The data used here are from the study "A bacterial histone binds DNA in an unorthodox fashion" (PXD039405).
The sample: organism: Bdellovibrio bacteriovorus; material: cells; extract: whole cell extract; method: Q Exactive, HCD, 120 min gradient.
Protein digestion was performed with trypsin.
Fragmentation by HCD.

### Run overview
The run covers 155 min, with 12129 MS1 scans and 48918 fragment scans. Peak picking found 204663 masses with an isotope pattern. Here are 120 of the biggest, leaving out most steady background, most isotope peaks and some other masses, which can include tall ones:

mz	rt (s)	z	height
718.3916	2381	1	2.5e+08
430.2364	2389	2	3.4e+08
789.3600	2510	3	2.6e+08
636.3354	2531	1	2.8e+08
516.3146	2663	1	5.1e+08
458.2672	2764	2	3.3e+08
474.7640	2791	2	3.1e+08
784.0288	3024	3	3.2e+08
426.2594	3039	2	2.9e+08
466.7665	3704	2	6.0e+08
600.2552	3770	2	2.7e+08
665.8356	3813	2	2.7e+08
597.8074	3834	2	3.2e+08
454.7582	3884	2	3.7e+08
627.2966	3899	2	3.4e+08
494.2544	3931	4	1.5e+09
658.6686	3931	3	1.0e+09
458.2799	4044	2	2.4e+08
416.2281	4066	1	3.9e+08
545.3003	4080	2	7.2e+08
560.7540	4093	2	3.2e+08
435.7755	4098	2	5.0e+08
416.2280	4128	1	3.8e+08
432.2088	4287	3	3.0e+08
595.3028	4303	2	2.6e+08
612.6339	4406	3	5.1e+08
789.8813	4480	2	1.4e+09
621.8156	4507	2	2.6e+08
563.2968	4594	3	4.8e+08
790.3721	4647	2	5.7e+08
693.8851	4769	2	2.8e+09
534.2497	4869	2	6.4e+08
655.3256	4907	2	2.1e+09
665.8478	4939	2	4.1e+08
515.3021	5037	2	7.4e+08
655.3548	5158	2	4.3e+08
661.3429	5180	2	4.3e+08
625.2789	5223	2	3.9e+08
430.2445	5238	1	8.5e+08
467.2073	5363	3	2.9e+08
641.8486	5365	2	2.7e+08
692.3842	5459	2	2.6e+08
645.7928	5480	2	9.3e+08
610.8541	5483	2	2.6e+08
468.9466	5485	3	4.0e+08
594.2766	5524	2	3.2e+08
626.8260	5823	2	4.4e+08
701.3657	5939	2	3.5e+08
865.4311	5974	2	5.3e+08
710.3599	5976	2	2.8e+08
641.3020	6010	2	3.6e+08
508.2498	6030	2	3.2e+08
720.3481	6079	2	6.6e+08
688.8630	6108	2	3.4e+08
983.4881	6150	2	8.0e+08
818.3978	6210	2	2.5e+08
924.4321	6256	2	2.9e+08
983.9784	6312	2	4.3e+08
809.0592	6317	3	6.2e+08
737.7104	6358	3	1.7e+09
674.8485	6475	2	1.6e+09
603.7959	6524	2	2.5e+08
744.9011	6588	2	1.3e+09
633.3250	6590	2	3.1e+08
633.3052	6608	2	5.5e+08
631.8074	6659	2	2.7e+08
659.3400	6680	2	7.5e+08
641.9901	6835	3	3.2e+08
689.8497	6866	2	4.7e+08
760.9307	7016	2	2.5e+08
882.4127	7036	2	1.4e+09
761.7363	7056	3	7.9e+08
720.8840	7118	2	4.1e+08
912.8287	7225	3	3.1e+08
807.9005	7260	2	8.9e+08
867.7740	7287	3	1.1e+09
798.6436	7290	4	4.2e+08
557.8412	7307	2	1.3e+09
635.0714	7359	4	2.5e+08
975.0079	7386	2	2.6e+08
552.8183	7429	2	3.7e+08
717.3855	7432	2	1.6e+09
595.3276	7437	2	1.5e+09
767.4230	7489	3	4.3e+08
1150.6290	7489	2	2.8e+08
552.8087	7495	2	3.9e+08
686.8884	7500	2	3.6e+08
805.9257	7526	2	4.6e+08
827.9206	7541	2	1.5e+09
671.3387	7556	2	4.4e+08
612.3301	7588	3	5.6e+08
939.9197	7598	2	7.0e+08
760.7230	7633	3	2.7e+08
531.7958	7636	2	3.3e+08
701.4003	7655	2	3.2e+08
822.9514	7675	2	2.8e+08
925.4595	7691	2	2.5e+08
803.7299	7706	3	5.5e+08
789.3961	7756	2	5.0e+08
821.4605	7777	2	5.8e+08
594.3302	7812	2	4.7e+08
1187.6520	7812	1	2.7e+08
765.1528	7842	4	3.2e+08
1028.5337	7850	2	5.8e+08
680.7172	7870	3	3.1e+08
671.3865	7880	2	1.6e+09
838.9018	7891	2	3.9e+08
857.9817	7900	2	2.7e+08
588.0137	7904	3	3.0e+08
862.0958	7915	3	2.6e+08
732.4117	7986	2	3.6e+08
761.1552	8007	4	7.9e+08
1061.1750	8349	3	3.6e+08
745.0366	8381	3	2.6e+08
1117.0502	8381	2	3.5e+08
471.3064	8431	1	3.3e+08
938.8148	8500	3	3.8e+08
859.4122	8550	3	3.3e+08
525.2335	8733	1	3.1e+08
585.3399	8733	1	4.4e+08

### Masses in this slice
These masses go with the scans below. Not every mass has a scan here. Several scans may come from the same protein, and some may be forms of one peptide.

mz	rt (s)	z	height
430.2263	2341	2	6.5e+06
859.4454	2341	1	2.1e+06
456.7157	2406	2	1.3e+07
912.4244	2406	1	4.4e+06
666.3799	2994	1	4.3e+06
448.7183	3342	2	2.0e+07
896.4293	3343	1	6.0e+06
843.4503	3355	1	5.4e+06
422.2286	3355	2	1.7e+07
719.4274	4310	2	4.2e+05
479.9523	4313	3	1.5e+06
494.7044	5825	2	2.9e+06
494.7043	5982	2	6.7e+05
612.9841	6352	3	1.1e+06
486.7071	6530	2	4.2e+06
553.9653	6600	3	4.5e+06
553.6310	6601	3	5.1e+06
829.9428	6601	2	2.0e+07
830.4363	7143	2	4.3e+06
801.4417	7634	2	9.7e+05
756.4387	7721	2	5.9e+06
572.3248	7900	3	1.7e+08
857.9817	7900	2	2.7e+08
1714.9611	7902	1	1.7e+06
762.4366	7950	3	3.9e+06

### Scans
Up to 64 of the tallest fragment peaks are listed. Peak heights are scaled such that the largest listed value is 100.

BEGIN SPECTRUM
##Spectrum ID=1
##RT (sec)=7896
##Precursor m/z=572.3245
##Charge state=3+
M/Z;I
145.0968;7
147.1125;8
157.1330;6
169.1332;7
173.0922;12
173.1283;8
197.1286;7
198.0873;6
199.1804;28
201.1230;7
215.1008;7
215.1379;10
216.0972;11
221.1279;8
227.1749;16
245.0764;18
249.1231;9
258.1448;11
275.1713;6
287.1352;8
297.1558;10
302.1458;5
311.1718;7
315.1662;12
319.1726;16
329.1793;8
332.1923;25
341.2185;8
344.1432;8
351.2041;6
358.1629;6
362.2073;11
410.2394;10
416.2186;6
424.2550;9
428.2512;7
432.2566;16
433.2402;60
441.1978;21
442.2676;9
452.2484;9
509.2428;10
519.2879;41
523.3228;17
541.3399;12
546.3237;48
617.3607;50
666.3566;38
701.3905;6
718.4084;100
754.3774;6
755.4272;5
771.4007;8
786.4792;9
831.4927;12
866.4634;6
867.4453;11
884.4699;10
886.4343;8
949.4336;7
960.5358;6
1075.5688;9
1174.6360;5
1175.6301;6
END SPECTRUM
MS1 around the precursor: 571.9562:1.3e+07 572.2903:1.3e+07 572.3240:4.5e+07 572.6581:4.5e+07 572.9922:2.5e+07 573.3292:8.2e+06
Candidate: ILNTVVDEITAITGQK [almost certain, 99%]
Annotated peaks: 145.10 is internal TA-28 | 147.11 is y1 | 173.09 is internal TA | 173.13 is internal TV-28 | 197.13 is internal IT-18 | 198.09 is internal NT-18 | 199.18 is a2 | 201.12 is internal TV | 215.10 is internal VD | 215.14 is internal IT | 216.10 is internal NT | 227.17 is b2 | 245.08 is internal DE | 258.14 is y2-17 | 275.17 is y2 | 287.14 is internal TGQ | 311.17 is internal LNT-18 | 315.17 is y3-17 | 329.18 is internal LNT | 332.19 is y3 | 341.22 is b3 | 344.14 is internal VDE | 358.16 is internal DEI | 424.26 is b4-18 | 428.25 is internal LNTV | 433.24 is y4 | 442.27 is b4 | 523.32 is b5-18 | 546.32 is y5 | 617.36 is y6 | 718.41 is y7 | 755.43 is b7 | 831.49 is y8 | 866.46 is b8-18 | 867.45 is b8-17 | 884.47 is b8 | 960.54 is y9 | 1075.57 is y10 | 1174.64 is y11 | 1175.63 is y11 M+1

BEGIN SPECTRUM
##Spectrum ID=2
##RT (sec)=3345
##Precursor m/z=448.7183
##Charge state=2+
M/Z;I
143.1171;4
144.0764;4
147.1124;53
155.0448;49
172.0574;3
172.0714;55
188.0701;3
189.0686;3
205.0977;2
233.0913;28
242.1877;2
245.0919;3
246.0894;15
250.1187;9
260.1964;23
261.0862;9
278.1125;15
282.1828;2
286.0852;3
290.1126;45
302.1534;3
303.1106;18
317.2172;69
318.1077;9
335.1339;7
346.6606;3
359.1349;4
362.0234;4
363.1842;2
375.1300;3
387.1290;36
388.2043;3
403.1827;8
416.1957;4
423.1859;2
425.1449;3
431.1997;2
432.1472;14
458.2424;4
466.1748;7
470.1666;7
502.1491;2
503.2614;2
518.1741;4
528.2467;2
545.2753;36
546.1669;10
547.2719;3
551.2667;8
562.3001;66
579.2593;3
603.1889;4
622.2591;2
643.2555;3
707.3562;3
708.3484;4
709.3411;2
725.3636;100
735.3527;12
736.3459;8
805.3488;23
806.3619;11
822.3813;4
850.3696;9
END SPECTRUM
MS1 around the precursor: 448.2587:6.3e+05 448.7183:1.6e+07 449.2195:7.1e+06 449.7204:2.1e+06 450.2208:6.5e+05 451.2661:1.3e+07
Candidate: GNYNMGLK [almost certain, 99%]
Annotated peaks: 144.08 is a2 | 147.11 is y1 | 155.04 is b2-17 | 172.07 is b2 | 189.07 is internal MG | 242.19 is y2-18 | 246.09 is internal NM | 250.12 is internal NY-28 | 260.20 is y2 | 278.11 is internal NY | 302.15 is internal MGL | 303.11 is internal NMG | 317.22 is y3 | 318.11 is b3-17 | 335.13 is b3 | 363.18 is y6(2+) | 416.20 is internal NMGL | 432.15 is b4-17 | 466.17 is internal YNMG | 545.28 is y5-17 | 562.30 is y5 | 725.36 is y6 | 822.38 is y7-17

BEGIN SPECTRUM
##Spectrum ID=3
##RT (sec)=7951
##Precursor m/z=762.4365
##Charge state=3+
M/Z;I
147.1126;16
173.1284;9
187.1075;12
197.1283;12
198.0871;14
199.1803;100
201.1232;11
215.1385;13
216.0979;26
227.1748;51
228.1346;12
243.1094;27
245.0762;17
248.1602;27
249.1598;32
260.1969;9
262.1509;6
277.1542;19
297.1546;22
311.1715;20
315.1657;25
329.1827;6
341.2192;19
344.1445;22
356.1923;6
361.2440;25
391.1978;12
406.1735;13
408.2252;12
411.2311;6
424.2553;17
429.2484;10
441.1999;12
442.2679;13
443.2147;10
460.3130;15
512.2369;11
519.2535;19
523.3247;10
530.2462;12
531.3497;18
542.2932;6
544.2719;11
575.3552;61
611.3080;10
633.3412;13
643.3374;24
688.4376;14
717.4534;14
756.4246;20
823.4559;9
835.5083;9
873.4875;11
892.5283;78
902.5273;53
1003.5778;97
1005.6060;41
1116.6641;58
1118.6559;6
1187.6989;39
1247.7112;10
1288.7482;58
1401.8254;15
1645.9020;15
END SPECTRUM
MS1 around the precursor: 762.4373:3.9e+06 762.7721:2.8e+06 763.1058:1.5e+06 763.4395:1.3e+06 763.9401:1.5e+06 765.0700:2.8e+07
Relative to scan 1, this peptide measures about 570.34 Da heavier. Shared peaks include that scan's b2, b3, b4 and y1. Shifted by that mass: scan 1's y3 to 902.53 (y8 here), y4 to 1003.58 (y9 here), y5 to 1116.66 (y10 here), y6 to 1187.70 (y11 here), y7 to 1288.75 (y12 here).
Candidate: ILNTVVDEITAITGQK(cm)AVITK [more likely than not, 75%]
Annotated peaks: 147.11 is y1 | 173.13 is internal TV-28 | 197.13 is internal IT-18 | 198.09 is internal NT-18 | 199.18 is a2 | 201.12 is internal TV | 215.14 is internal IT | 216.10 is internal NT | 227.17 is b2 | 228.13 is internal LN | 245.08 is internal DE | 248.16 is y2 | 311.17 is internal LNT-18 | 315.17 is internal QK(cm) | 329.18 is internal LNT | 341.22 is b3 | 344.14 is internal VDE | 361.24 is y3 | 424.26 is b4-18 | 442.27 is b4 | 443.21 is internal VVDE | 460.31 is y4 | 523.32 is b5-18 | 531.35 is y5 | 717.45 is y6 | 823.46 is y15(2+) | 902.53 is y8 | 1003.58 is y9 | 1116.66 is y10 | 1187.70 is y11 | 1288.75 is y12 | 1401.83 is y13 | 1645.90 is y15

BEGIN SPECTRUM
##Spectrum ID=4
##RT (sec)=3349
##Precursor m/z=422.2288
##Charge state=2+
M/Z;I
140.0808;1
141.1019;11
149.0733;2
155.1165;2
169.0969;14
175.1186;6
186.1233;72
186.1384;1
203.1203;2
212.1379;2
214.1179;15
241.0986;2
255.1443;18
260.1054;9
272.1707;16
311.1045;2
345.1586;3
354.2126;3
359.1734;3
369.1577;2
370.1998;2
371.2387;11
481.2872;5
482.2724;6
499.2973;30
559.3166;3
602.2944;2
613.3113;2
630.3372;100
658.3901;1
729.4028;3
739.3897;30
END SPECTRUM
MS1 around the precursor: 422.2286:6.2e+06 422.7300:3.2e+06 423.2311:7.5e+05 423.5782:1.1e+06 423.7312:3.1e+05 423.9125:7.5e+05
Candidate: NVMQVPR [almost certain, 99%]
Annotated peaks: 175.12 is y1 | 186.12 is a2 | 214.12 is b2 | 255.14 is y2-17 | 260.11 is internal MQ | 272.17 is y2 | 345.16 is b3 | 354.21 is y3-17 | 359.17 is internal VMQ | 371.24 is y3 | 481.29 is y4-18 | 482.27 is y4-17 | 499.30 is y4 | 613.31 is y5-17 | 630.34 is y5 | 729.40 is y6

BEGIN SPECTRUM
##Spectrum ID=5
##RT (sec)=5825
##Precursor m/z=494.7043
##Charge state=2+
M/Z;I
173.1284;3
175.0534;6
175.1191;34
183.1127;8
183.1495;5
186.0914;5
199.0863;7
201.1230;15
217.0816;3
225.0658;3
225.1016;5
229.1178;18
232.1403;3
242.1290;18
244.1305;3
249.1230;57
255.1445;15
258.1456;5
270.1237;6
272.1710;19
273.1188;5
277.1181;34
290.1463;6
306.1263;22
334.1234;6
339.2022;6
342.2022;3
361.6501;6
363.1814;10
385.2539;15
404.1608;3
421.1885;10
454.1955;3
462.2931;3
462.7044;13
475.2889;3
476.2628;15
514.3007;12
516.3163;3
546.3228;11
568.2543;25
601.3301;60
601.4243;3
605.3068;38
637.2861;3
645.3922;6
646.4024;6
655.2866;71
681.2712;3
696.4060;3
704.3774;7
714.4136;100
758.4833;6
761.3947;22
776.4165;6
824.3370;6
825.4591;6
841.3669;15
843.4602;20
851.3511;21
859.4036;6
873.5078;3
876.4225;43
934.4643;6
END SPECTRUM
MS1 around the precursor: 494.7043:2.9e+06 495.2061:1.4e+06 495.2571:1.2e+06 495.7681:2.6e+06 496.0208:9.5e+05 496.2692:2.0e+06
Candidate: M(ox)WSFMDR [almost certain, 99%]
Annotated peaks: 175.12 is y1 | 270.12 is b2-64 | 273.12 is y2-17 | 290.15 is y2 | 306.13 is a2 | 334.12 is b2 | 404.16 is y3-17 | 421.19 is y3 | 462.70 is prec-64(2+) | 568.25 is y4 | 655.29 is y5 | 824.34 is y6-17 | 841.37 is y6

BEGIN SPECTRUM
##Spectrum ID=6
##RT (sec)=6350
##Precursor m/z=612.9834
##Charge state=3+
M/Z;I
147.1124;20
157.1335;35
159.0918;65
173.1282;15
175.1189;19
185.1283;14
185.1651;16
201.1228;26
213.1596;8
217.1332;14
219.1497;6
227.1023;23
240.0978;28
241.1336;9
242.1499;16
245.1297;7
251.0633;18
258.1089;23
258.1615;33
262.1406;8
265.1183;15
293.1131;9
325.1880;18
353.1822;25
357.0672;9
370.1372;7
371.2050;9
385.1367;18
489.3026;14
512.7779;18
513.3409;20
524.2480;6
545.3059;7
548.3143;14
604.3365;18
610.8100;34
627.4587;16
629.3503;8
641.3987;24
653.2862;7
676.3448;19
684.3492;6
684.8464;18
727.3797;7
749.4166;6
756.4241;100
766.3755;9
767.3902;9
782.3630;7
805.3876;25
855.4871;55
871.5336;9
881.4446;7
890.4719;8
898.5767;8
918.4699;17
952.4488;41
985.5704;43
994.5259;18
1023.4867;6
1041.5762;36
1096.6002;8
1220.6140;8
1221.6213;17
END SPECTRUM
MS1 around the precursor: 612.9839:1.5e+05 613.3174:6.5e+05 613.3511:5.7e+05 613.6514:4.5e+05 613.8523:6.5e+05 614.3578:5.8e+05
Candidate: EQIVFPEINYDKVDK [almost certain, 99%]
Annotated peaks: 147.11 is y1 | 240.10 is b2-18 | 258.11 is b2 | 262.14 is y2 | 353.18 is b3-18 | 489.30 is y4 | 604.34 is y5 | 610.81 is y10(2+) | 684.35 is y11(2+) | 767.39 is y6 | 881.44 is y7 | 994.53 is y8 | 1220.61 is y10

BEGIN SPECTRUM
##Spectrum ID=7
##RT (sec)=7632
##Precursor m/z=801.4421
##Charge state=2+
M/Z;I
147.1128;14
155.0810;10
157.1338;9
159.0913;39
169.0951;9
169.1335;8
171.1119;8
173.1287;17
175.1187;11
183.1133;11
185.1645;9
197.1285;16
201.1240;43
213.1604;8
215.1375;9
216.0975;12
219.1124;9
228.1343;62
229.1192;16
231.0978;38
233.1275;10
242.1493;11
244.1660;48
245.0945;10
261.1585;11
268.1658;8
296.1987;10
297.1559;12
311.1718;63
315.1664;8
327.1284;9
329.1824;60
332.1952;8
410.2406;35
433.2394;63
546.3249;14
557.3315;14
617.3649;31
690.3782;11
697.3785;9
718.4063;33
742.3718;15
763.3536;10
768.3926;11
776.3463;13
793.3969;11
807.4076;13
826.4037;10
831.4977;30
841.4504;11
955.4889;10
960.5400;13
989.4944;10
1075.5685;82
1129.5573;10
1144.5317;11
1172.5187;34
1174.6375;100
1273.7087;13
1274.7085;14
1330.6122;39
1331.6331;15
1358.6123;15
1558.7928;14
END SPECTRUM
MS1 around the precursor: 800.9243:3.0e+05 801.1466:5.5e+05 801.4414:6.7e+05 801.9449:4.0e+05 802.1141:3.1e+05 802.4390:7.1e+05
Compared with scan 1, this peptide measures about 113.08 Da lighter. Shared peaks include scan 1's y4, y5, y6, y7, y8, y9, y10 and y11. Moved by the same mass: that scan's b3 to 228.13 (b2 here), b4 to 329.18 (b3 here).
Candidate: LNTVVDEITAITGQK [almost certain, 99%]
Annotated peaks: 147.11 is y1 | 173.13 is internal TV-28 | 183.11 is internal TV-18 | 201.12 is internal TV | 216.10 is internal NT | 228.13 is b2 | 311.17 is b3-18 | 315.17 is y3-17 | 329.18 is b3 | 332.20 is y3 | 410.24 is b4-18 | 433.24 is y4 | 546.32 is y5 | 617.36 is y6 | 718.41 is y7 | 831.50 is y8 | 960.54 is y9 | 1075.57 is y10 | 1174.64 is y11 | 1273.71 is y12 | 1274.71 is y12 M+1

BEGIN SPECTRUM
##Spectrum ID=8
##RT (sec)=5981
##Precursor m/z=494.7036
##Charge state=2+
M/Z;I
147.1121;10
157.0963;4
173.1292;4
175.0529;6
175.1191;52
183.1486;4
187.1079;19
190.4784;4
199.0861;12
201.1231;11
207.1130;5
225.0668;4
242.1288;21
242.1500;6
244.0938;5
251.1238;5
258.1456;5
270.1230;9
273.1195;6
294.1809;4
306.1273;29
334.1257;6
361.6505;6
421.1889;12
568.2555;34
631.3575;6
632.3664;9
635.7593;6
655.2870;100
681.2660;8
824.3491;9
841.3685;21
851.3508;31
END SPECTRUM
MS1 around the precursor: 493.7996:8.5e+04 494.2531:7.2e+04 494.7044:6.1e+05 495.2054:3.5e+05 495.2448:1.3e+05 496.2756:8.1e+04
The same precursor as scan 5, but 3 min later. Recurring here: that scan's b2, y1, y3, y4, y5 and y6.
Candidate: M(ox)WSFMDR [almost certain, 99%]
Annotated peaks: 175.12 is y1 | 270.12 is b2-64 | 273.12 is y2-17 | 306.13 is a2 | 334.13 is b2 | 421.19 is y3 | 568.26 is y4 | 655.29 is y5 | 824.35 is y6-17 | 841.37 is y6

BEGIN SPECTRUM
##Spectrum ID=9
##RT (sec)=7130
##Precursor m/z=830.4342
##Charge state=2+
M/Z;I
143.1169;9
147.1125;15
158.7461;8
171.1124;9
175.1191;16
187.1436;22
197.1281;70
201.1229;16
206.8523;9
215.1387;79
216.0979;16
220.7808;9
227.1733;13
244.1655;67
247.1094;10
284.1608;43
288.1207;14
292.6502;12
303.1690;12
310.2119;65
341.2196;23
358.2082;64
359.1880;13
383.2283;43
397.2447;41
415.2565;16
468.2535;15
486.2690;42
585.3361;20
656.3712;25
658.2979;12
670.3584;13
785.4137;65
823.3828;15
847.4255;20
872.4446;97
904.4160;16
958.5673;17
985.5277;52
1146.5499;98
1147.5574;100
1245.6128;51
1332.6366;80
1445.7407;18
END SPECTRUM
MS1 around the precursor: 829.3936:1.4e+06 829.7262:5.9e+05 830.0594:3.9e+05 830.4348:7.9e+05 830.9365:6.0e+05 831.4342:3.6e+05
Candidate: no peptide assigned

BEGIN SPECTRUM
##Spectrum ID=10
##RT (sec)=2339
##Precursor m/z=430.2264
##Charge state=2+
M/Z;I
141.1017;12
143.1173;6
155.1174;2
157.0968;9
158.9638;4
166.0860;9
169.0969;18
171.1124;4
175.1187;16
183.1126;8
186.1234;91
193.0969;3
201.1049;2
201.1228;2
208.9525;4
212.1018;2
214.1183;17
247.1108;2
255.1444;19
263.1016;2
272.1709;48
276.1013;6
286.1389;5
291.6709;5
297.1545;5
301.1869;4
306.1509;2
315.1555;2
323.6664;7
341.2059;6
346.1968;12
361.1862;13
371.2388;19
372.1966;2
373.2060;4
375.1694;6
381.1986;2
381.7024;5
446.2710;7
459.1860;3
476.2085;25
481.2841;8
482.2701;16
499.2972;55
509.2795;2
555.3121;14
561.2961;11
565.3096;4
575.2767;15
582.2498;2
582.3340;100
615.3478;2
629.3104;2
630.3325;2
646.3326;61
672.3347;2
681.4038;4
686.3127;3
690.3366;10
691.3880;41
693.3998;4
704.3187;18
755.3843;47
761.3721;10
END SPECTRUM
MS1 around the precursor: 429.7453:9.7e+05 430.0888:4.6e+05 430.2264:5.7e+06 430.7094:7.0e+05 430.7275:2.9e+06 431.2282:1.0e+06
Against scan 4, the neutral mass is about 16.00 Da heavier. The peaks in common include that scan's b2, y1, y2, y3 and y4. Moved by the same mass: scan 4's y5 to 646.33.
Candidate: NVM(ox)QVPR [almost certain, 99%]
Annotated peaks: 175.12 is y1 | 186.12 is a2 | 214.12 is b2 | 247.11 is internal VM(ox) | 255.14 is y2-17 | 272.17 is y2 | 276.10 is internal M(ox)Q | 291.67 is y5-64(2+) | 297.15 is b3-64 | 315.16 is y5-17(2+) | 323.67 is y5(2+) | 341.21 is y6-64(2+) | 371.24 is y3 | 373.21 is y6(2+) | 375.17 is internal VM(ox)Q | 481.28 is y4-18 | 482.27 is y4-17 | 499.30 is y4 | 582.33 is y5-64 | 629.31 is y5-17 | 646.33 is y5 | 681.40 is y6-64
Likely also present: GVEVDGER (2+, m/z 430.71): 157.10 is b2 | 286.14 is b3 | 476.21 is y4 | 575.28 is y5 | 704.32 is y6

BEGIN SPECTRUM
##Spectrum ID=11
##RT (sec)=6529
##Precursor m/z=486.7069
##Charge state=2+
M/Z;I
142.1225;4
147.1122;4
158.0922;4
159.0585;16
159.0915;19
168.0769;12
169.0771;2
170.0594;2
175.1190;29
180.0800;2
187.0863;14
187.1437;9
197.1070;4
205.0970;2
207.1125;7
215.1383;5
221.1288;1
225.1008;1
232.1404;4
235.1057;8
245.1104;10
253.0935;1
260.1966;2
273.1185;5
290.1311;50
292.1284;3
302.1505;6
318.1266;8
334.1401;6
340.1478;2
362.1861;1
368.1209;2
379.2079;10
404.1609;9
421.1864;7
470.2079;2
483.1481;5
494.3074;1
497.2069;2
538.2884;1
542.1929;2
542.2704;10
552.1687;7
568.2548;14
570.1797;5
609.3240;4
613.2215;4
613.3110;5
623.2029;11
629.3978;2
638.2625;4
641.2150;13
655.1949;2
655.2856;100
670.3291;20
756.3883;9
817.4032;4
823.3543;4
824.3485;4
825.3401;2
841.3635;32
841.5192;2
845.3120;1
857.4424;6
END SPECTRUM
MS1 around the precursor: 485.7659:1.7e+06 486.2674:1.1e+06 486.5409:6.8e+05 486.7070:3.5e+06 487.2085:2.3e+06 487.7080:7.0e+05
Relative to scan 8, this peptide measures about 15.99 Da lighter. Recurring here: scan 8's y1, y3, y4, y5 and y6. Shifted by that mass: scan 8's b2 to 318.13.
Candidate: MWSFMDR [almost certain, 99%]
Annotated peaks: 158.09 is y1-17 | 159.09 is Imm-W | 175.12 is y1 | 207.11 is internal SF-28 | 235.11 is internal SF | 273.12 is y2-17 | 290.13 is a2 | 318.13 is b2 | 404.16 is y3-17 | 421.19 is y3 | 568.25 is y4 | 638.26 is y5-17 | 655.29 is y5 | 823.35 is y6-18 | 841.36 is y6
Likely also present: ITFADYIK (2+, m/z 485.77): 147.11 is y1 | 215.14 is b2 | 260.20 is y2 | 538.29 is y4 | 609.32 is y5 | 756.39 is y6 | 857.44 is y7

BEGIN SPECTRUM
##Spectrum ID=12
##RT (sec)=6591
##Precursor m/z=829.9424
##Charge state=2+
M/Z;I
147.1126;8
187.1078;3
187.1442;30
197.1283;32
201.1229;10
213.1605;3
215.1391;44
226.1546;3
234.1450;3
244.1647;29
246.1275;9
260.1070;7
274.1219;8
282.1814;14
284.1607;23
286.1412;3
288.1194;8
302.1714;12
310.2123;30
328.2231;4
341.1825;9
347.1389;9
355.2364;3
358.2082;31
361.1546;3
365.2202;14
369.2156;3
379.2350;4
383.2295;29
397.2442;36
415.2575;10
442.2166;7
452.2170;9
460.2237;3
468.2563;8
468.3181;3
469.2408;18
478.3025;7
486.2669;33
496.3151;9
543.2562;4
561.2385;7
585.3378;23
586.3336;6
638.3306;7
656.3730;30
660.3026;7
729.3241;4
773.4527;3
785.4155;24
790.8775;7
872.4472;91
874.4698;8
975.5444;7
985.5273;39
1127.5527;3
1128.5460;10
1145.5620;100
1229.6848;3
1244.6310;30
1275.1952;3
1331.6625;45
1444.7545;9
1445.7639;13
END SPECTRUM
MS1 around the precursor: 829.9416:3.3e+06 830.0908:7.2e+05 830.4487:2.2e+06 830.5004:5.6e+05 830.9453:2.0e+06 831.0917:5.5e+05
Candidate: ITLSVC(cam)LSEAVQNPK [almost certain, 99%]
Annotated peaks: 147.11 is y1 | 187.11 is internal SV | 187.14 is a2 | 197.13 is b2-18 | 201.12 is internal LS | 215.14 is b2 | 226.15 is y2-18 | 244.16 is y2 | 246.13 is internal C(cam)L-28 | 260.11 is internal VC(cam) | 274.12 is internal C(cam)L | 284.16 is internal TLS-18 | 288.12 is internal SEA | 302.17 is internal TLS | 310.21 is b3-18 | 328.22 is b3 | 341.18 is y3-17 | 347.14 is internal SVC(cam) | 358.21 is y3 | 361.15 is internal C(cam)LS | 397.24 is b4-18 | 415.26 is b4 | 460.22 is internal LSVC(cam) | 468.26 is y4-18 | 469.24 is y4-17 | 486.27 is y4 | 496.32 is b5-18 | 585.34 is y5 | 656.37 is y6 | 785.42 is y7 | 872.45 is y8 | 874.47 is b8 | 985.53 is y9 | 1127.55 is y10-18 | 1145.56 is y10 | 1244.63 is y11 | 1331.66 is y12 | 1444.75 is y13 | 1445.76 is y13 M+1

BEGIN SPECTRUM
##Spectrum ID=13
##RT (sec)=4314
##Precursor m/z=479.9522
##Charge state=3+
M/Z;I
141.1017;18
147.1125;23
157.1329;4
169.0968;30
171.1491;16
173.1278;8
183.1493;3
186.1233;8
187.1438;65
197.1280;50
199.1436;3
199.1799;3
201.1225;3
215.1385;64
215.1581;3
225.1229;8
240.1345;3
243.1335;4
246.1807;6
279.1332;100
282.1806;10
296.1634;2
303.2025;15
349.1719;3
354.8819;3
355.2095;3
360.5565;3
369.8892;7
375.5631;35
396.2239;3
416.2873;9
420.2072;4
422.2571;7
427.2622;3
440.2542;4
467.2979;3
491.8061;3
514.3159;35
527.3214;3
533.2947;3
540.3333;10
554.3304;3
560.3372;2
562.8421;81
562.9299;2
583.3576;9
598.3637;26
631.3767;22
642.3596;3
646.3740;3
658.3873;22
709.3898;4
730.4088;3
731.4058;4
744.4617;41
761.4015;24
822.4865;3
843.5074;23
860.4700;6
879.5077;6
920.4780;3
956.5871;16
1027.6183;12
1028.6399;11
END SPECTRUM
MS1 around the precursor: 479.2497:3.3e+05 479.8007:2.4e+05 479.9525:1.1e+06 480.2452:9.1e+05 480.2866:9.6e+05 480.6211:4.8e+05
Candidate: EIAPALK(cam)NQLGVK [highly likely, 90%]
Annotated peaks: 147.11 is y1 | 215.14 is a2 | 225.12 is b2-18 | 240.13 is internal APA | 243.13 is b2 | 246.18 is y2 | 282.18 is internal IAP | 296.16 is b3-18 | 303.20 is y3 | 375.56 is y10(3+) | 416.29 is y4 | 422.26 is y7(2+) | 467.30 is internal PALK(cam) | 514.32 is y9(2+) | 527.32 is y5-17 | 554.33 is y10-17(2+) | 562.84 is y10(2+) | 598.36 is y11(2+) | 646.37 is b12(2+) | 658.39 is y6 | 843.51 is y7 | 956.59 is y8 | 1027.62 is y9

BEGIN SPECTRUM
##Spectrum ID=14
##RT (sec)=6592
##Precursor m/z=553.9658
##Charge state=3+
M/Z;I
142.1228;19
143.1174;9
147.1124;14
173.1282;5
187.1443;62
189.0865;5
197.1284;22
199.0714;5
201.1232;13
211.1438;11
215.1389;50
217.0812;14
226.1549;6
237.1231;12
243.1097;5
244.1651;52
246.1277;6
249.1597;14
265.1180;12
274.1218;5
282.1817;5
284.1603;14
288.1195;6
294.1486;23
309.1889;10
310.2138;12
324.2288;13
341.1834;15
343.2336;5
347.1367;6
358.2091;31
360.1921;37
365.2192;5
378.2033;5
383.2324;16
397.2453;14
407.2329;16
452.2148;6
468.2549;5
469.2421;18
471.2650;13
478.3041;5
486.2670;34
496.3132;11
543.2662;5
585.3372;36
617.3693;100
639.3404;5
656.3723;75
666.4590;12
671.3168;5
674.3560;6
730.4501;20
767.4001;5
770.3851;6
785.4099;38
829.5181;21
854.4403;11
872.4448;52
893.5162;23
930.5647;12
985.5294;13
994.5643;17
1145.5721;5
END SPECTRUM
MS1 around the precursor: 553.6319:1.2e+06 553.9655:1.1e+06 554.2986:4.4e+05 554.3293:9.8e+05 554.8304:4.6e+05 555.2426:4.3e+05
Candidate: ITLSVC(cam)LSEAVQNPK isolated at M+1 [almost certain, 99%]
Annotated peaks: 147.11 is y1 | 173.13 is internal LS-28 | 187.14 is a2 | 189.09 is internal SE-28 | 197.13 is b2-18 | 199.07 is internal SE-18 | 201.12 is internal LS | 215.14 is b2 | 217.08 is internal SE | 226.15 is y2-18 | 243.11 is internal QN | 244.17 is y2 | 246.13 is internal C(cam)L-28 | 274.12 is internal C(cam)L | 288.12 is internal SEA | 310.21 is b3-18 | 341.18 is y3-17 | 347.14 is internal SVC(cam) | 358.21 is y3 | 397.25 is b4-18 | 468.25 is y4-18 | 469.24 is y4-17 | 486.27 is y4 | 496.31 is b5-18 | 585.34 is y5 | 639.34 is y6-17 | 656.37 is y6 | 674.36 is b6 | 767.40 is y7-18 | 785.41 is y7 | 854.44 is y8-18 | 872.44 is y8 | 985.53 is y9 | 1145.57 is y10

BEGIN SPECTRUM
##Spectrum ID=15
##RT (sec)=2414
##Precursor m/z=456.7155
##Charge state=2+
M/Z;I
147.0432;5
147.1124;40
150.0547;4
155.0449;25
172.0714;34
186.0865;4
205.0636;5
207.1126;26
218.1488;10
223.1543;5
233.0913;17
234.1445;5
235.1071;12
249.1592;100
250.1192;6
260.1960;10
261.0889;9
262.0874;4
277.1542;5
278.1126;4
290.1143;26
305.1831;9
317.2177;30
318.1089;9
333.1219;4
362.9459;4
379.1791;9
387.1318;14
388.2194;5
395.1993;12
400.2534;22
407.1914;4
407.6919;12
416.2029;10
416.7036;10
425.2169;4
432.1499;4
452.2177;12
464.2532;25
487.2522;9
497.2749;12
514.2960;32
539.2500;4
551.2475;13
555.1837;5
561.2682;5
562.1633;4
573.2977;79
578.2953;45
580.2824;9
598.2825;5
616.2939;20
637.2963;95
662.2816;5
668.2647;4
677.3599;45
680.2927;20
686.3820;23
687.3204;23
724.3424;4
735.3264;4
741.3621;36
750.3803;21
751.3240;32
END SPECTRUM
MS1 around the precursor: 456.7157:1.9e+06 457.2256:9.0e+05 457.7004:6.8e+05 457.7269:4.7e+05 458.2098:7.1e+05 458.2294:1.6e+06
Compared with scan 2, this peptide measures about 15.99 Da heavier. Recurring here: that scan's b2, y1, y2 and y3. Moved by the same mass: that scan's y5 to 578.30, y6 to 741.36.
Candidate: GNYNM(ox)GLK [almost certain, 99%]
Annotated peaks: 147.11 is y1 | 155.04 is b2-17 | 172.07 is b2 | 260.20 is y2 | 317.22 is y3 | 318.11 is b3-17 | 400.25 is y4-64 | 432.15 is b4-17 | 464.25 is y4 | 514.30 is y5-64 | 561.27 is y5-17 | 578.30 is y5 | 677.36 is y6-64 | 741.36 is y6

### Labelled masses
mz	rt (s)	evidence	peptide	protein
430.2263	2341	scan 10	NVM(ox)QVPR	rplE
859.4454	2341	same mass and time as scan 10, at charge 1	NVM(ox)QVPR	rplE
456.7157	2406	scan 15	GNYNM(ox)GLK	rplE
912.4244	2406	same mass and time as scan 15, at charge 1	GNYNM(ox)GLK	rplE
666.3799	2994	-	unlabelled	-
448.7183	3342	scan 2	GNYNMGLK	rplE
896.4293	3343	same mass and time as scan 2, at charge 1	GNYNMGLK	rplE
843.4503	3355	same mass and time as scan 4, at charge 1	NVMQVPR	rplE
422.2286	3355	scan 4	NVMQVPR	rplE
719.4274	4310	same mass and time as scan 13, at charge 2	EIAPALK(cam)NQLGVK	rplE
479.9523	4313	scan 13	EIAPALK(cam)NQLGVK	rplE
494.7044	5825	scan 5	M(ox)WSFMDR	rplE
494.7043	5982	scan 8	M(ox)WSFMDR	rplE
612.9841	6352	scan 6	EQIVFPEINYDKVDK	rplE
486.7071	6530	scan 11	MWSFMDR	rplE
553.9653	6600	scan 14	ITLSVC(cam)LSEAVQNPK isolated at M+1	rplE
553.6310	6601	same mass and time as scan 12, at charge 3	ITLSVC(cam)LSEAVQNPK	rplE
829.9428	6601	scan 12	ITLSVC(cam)LSEAVQNPK	rplE
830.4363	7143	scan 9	unlabelled	-
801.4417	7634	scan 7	LNTVVDEITAITGQK	rplE
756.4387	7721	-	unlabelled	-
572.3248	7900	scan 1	ILNTVVDEITAITGQK	rplE
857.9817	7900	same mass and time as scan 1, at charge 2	ILNTVVDEITAITGQK	rplE
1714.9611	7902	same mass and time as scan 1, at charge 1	ILNTVVDEITAITGQK	rplE
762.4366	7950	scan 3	ILNTVVDEITAITGQK(cm)AVITK (uncertain)	rplE, if the peptide is right

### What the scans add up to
- Scans 1, 2, 4, 5, 6, 7, 8, 10, 11, 12, 13, 14 and 15: 8 peptides of Large ribosomal subunit protein uL5 (rplE, Q6MJ25). These scans cover residues 11-30, 34-64, 96-102 and 126-148 of its 179 residues. Scan 3 may belong here too.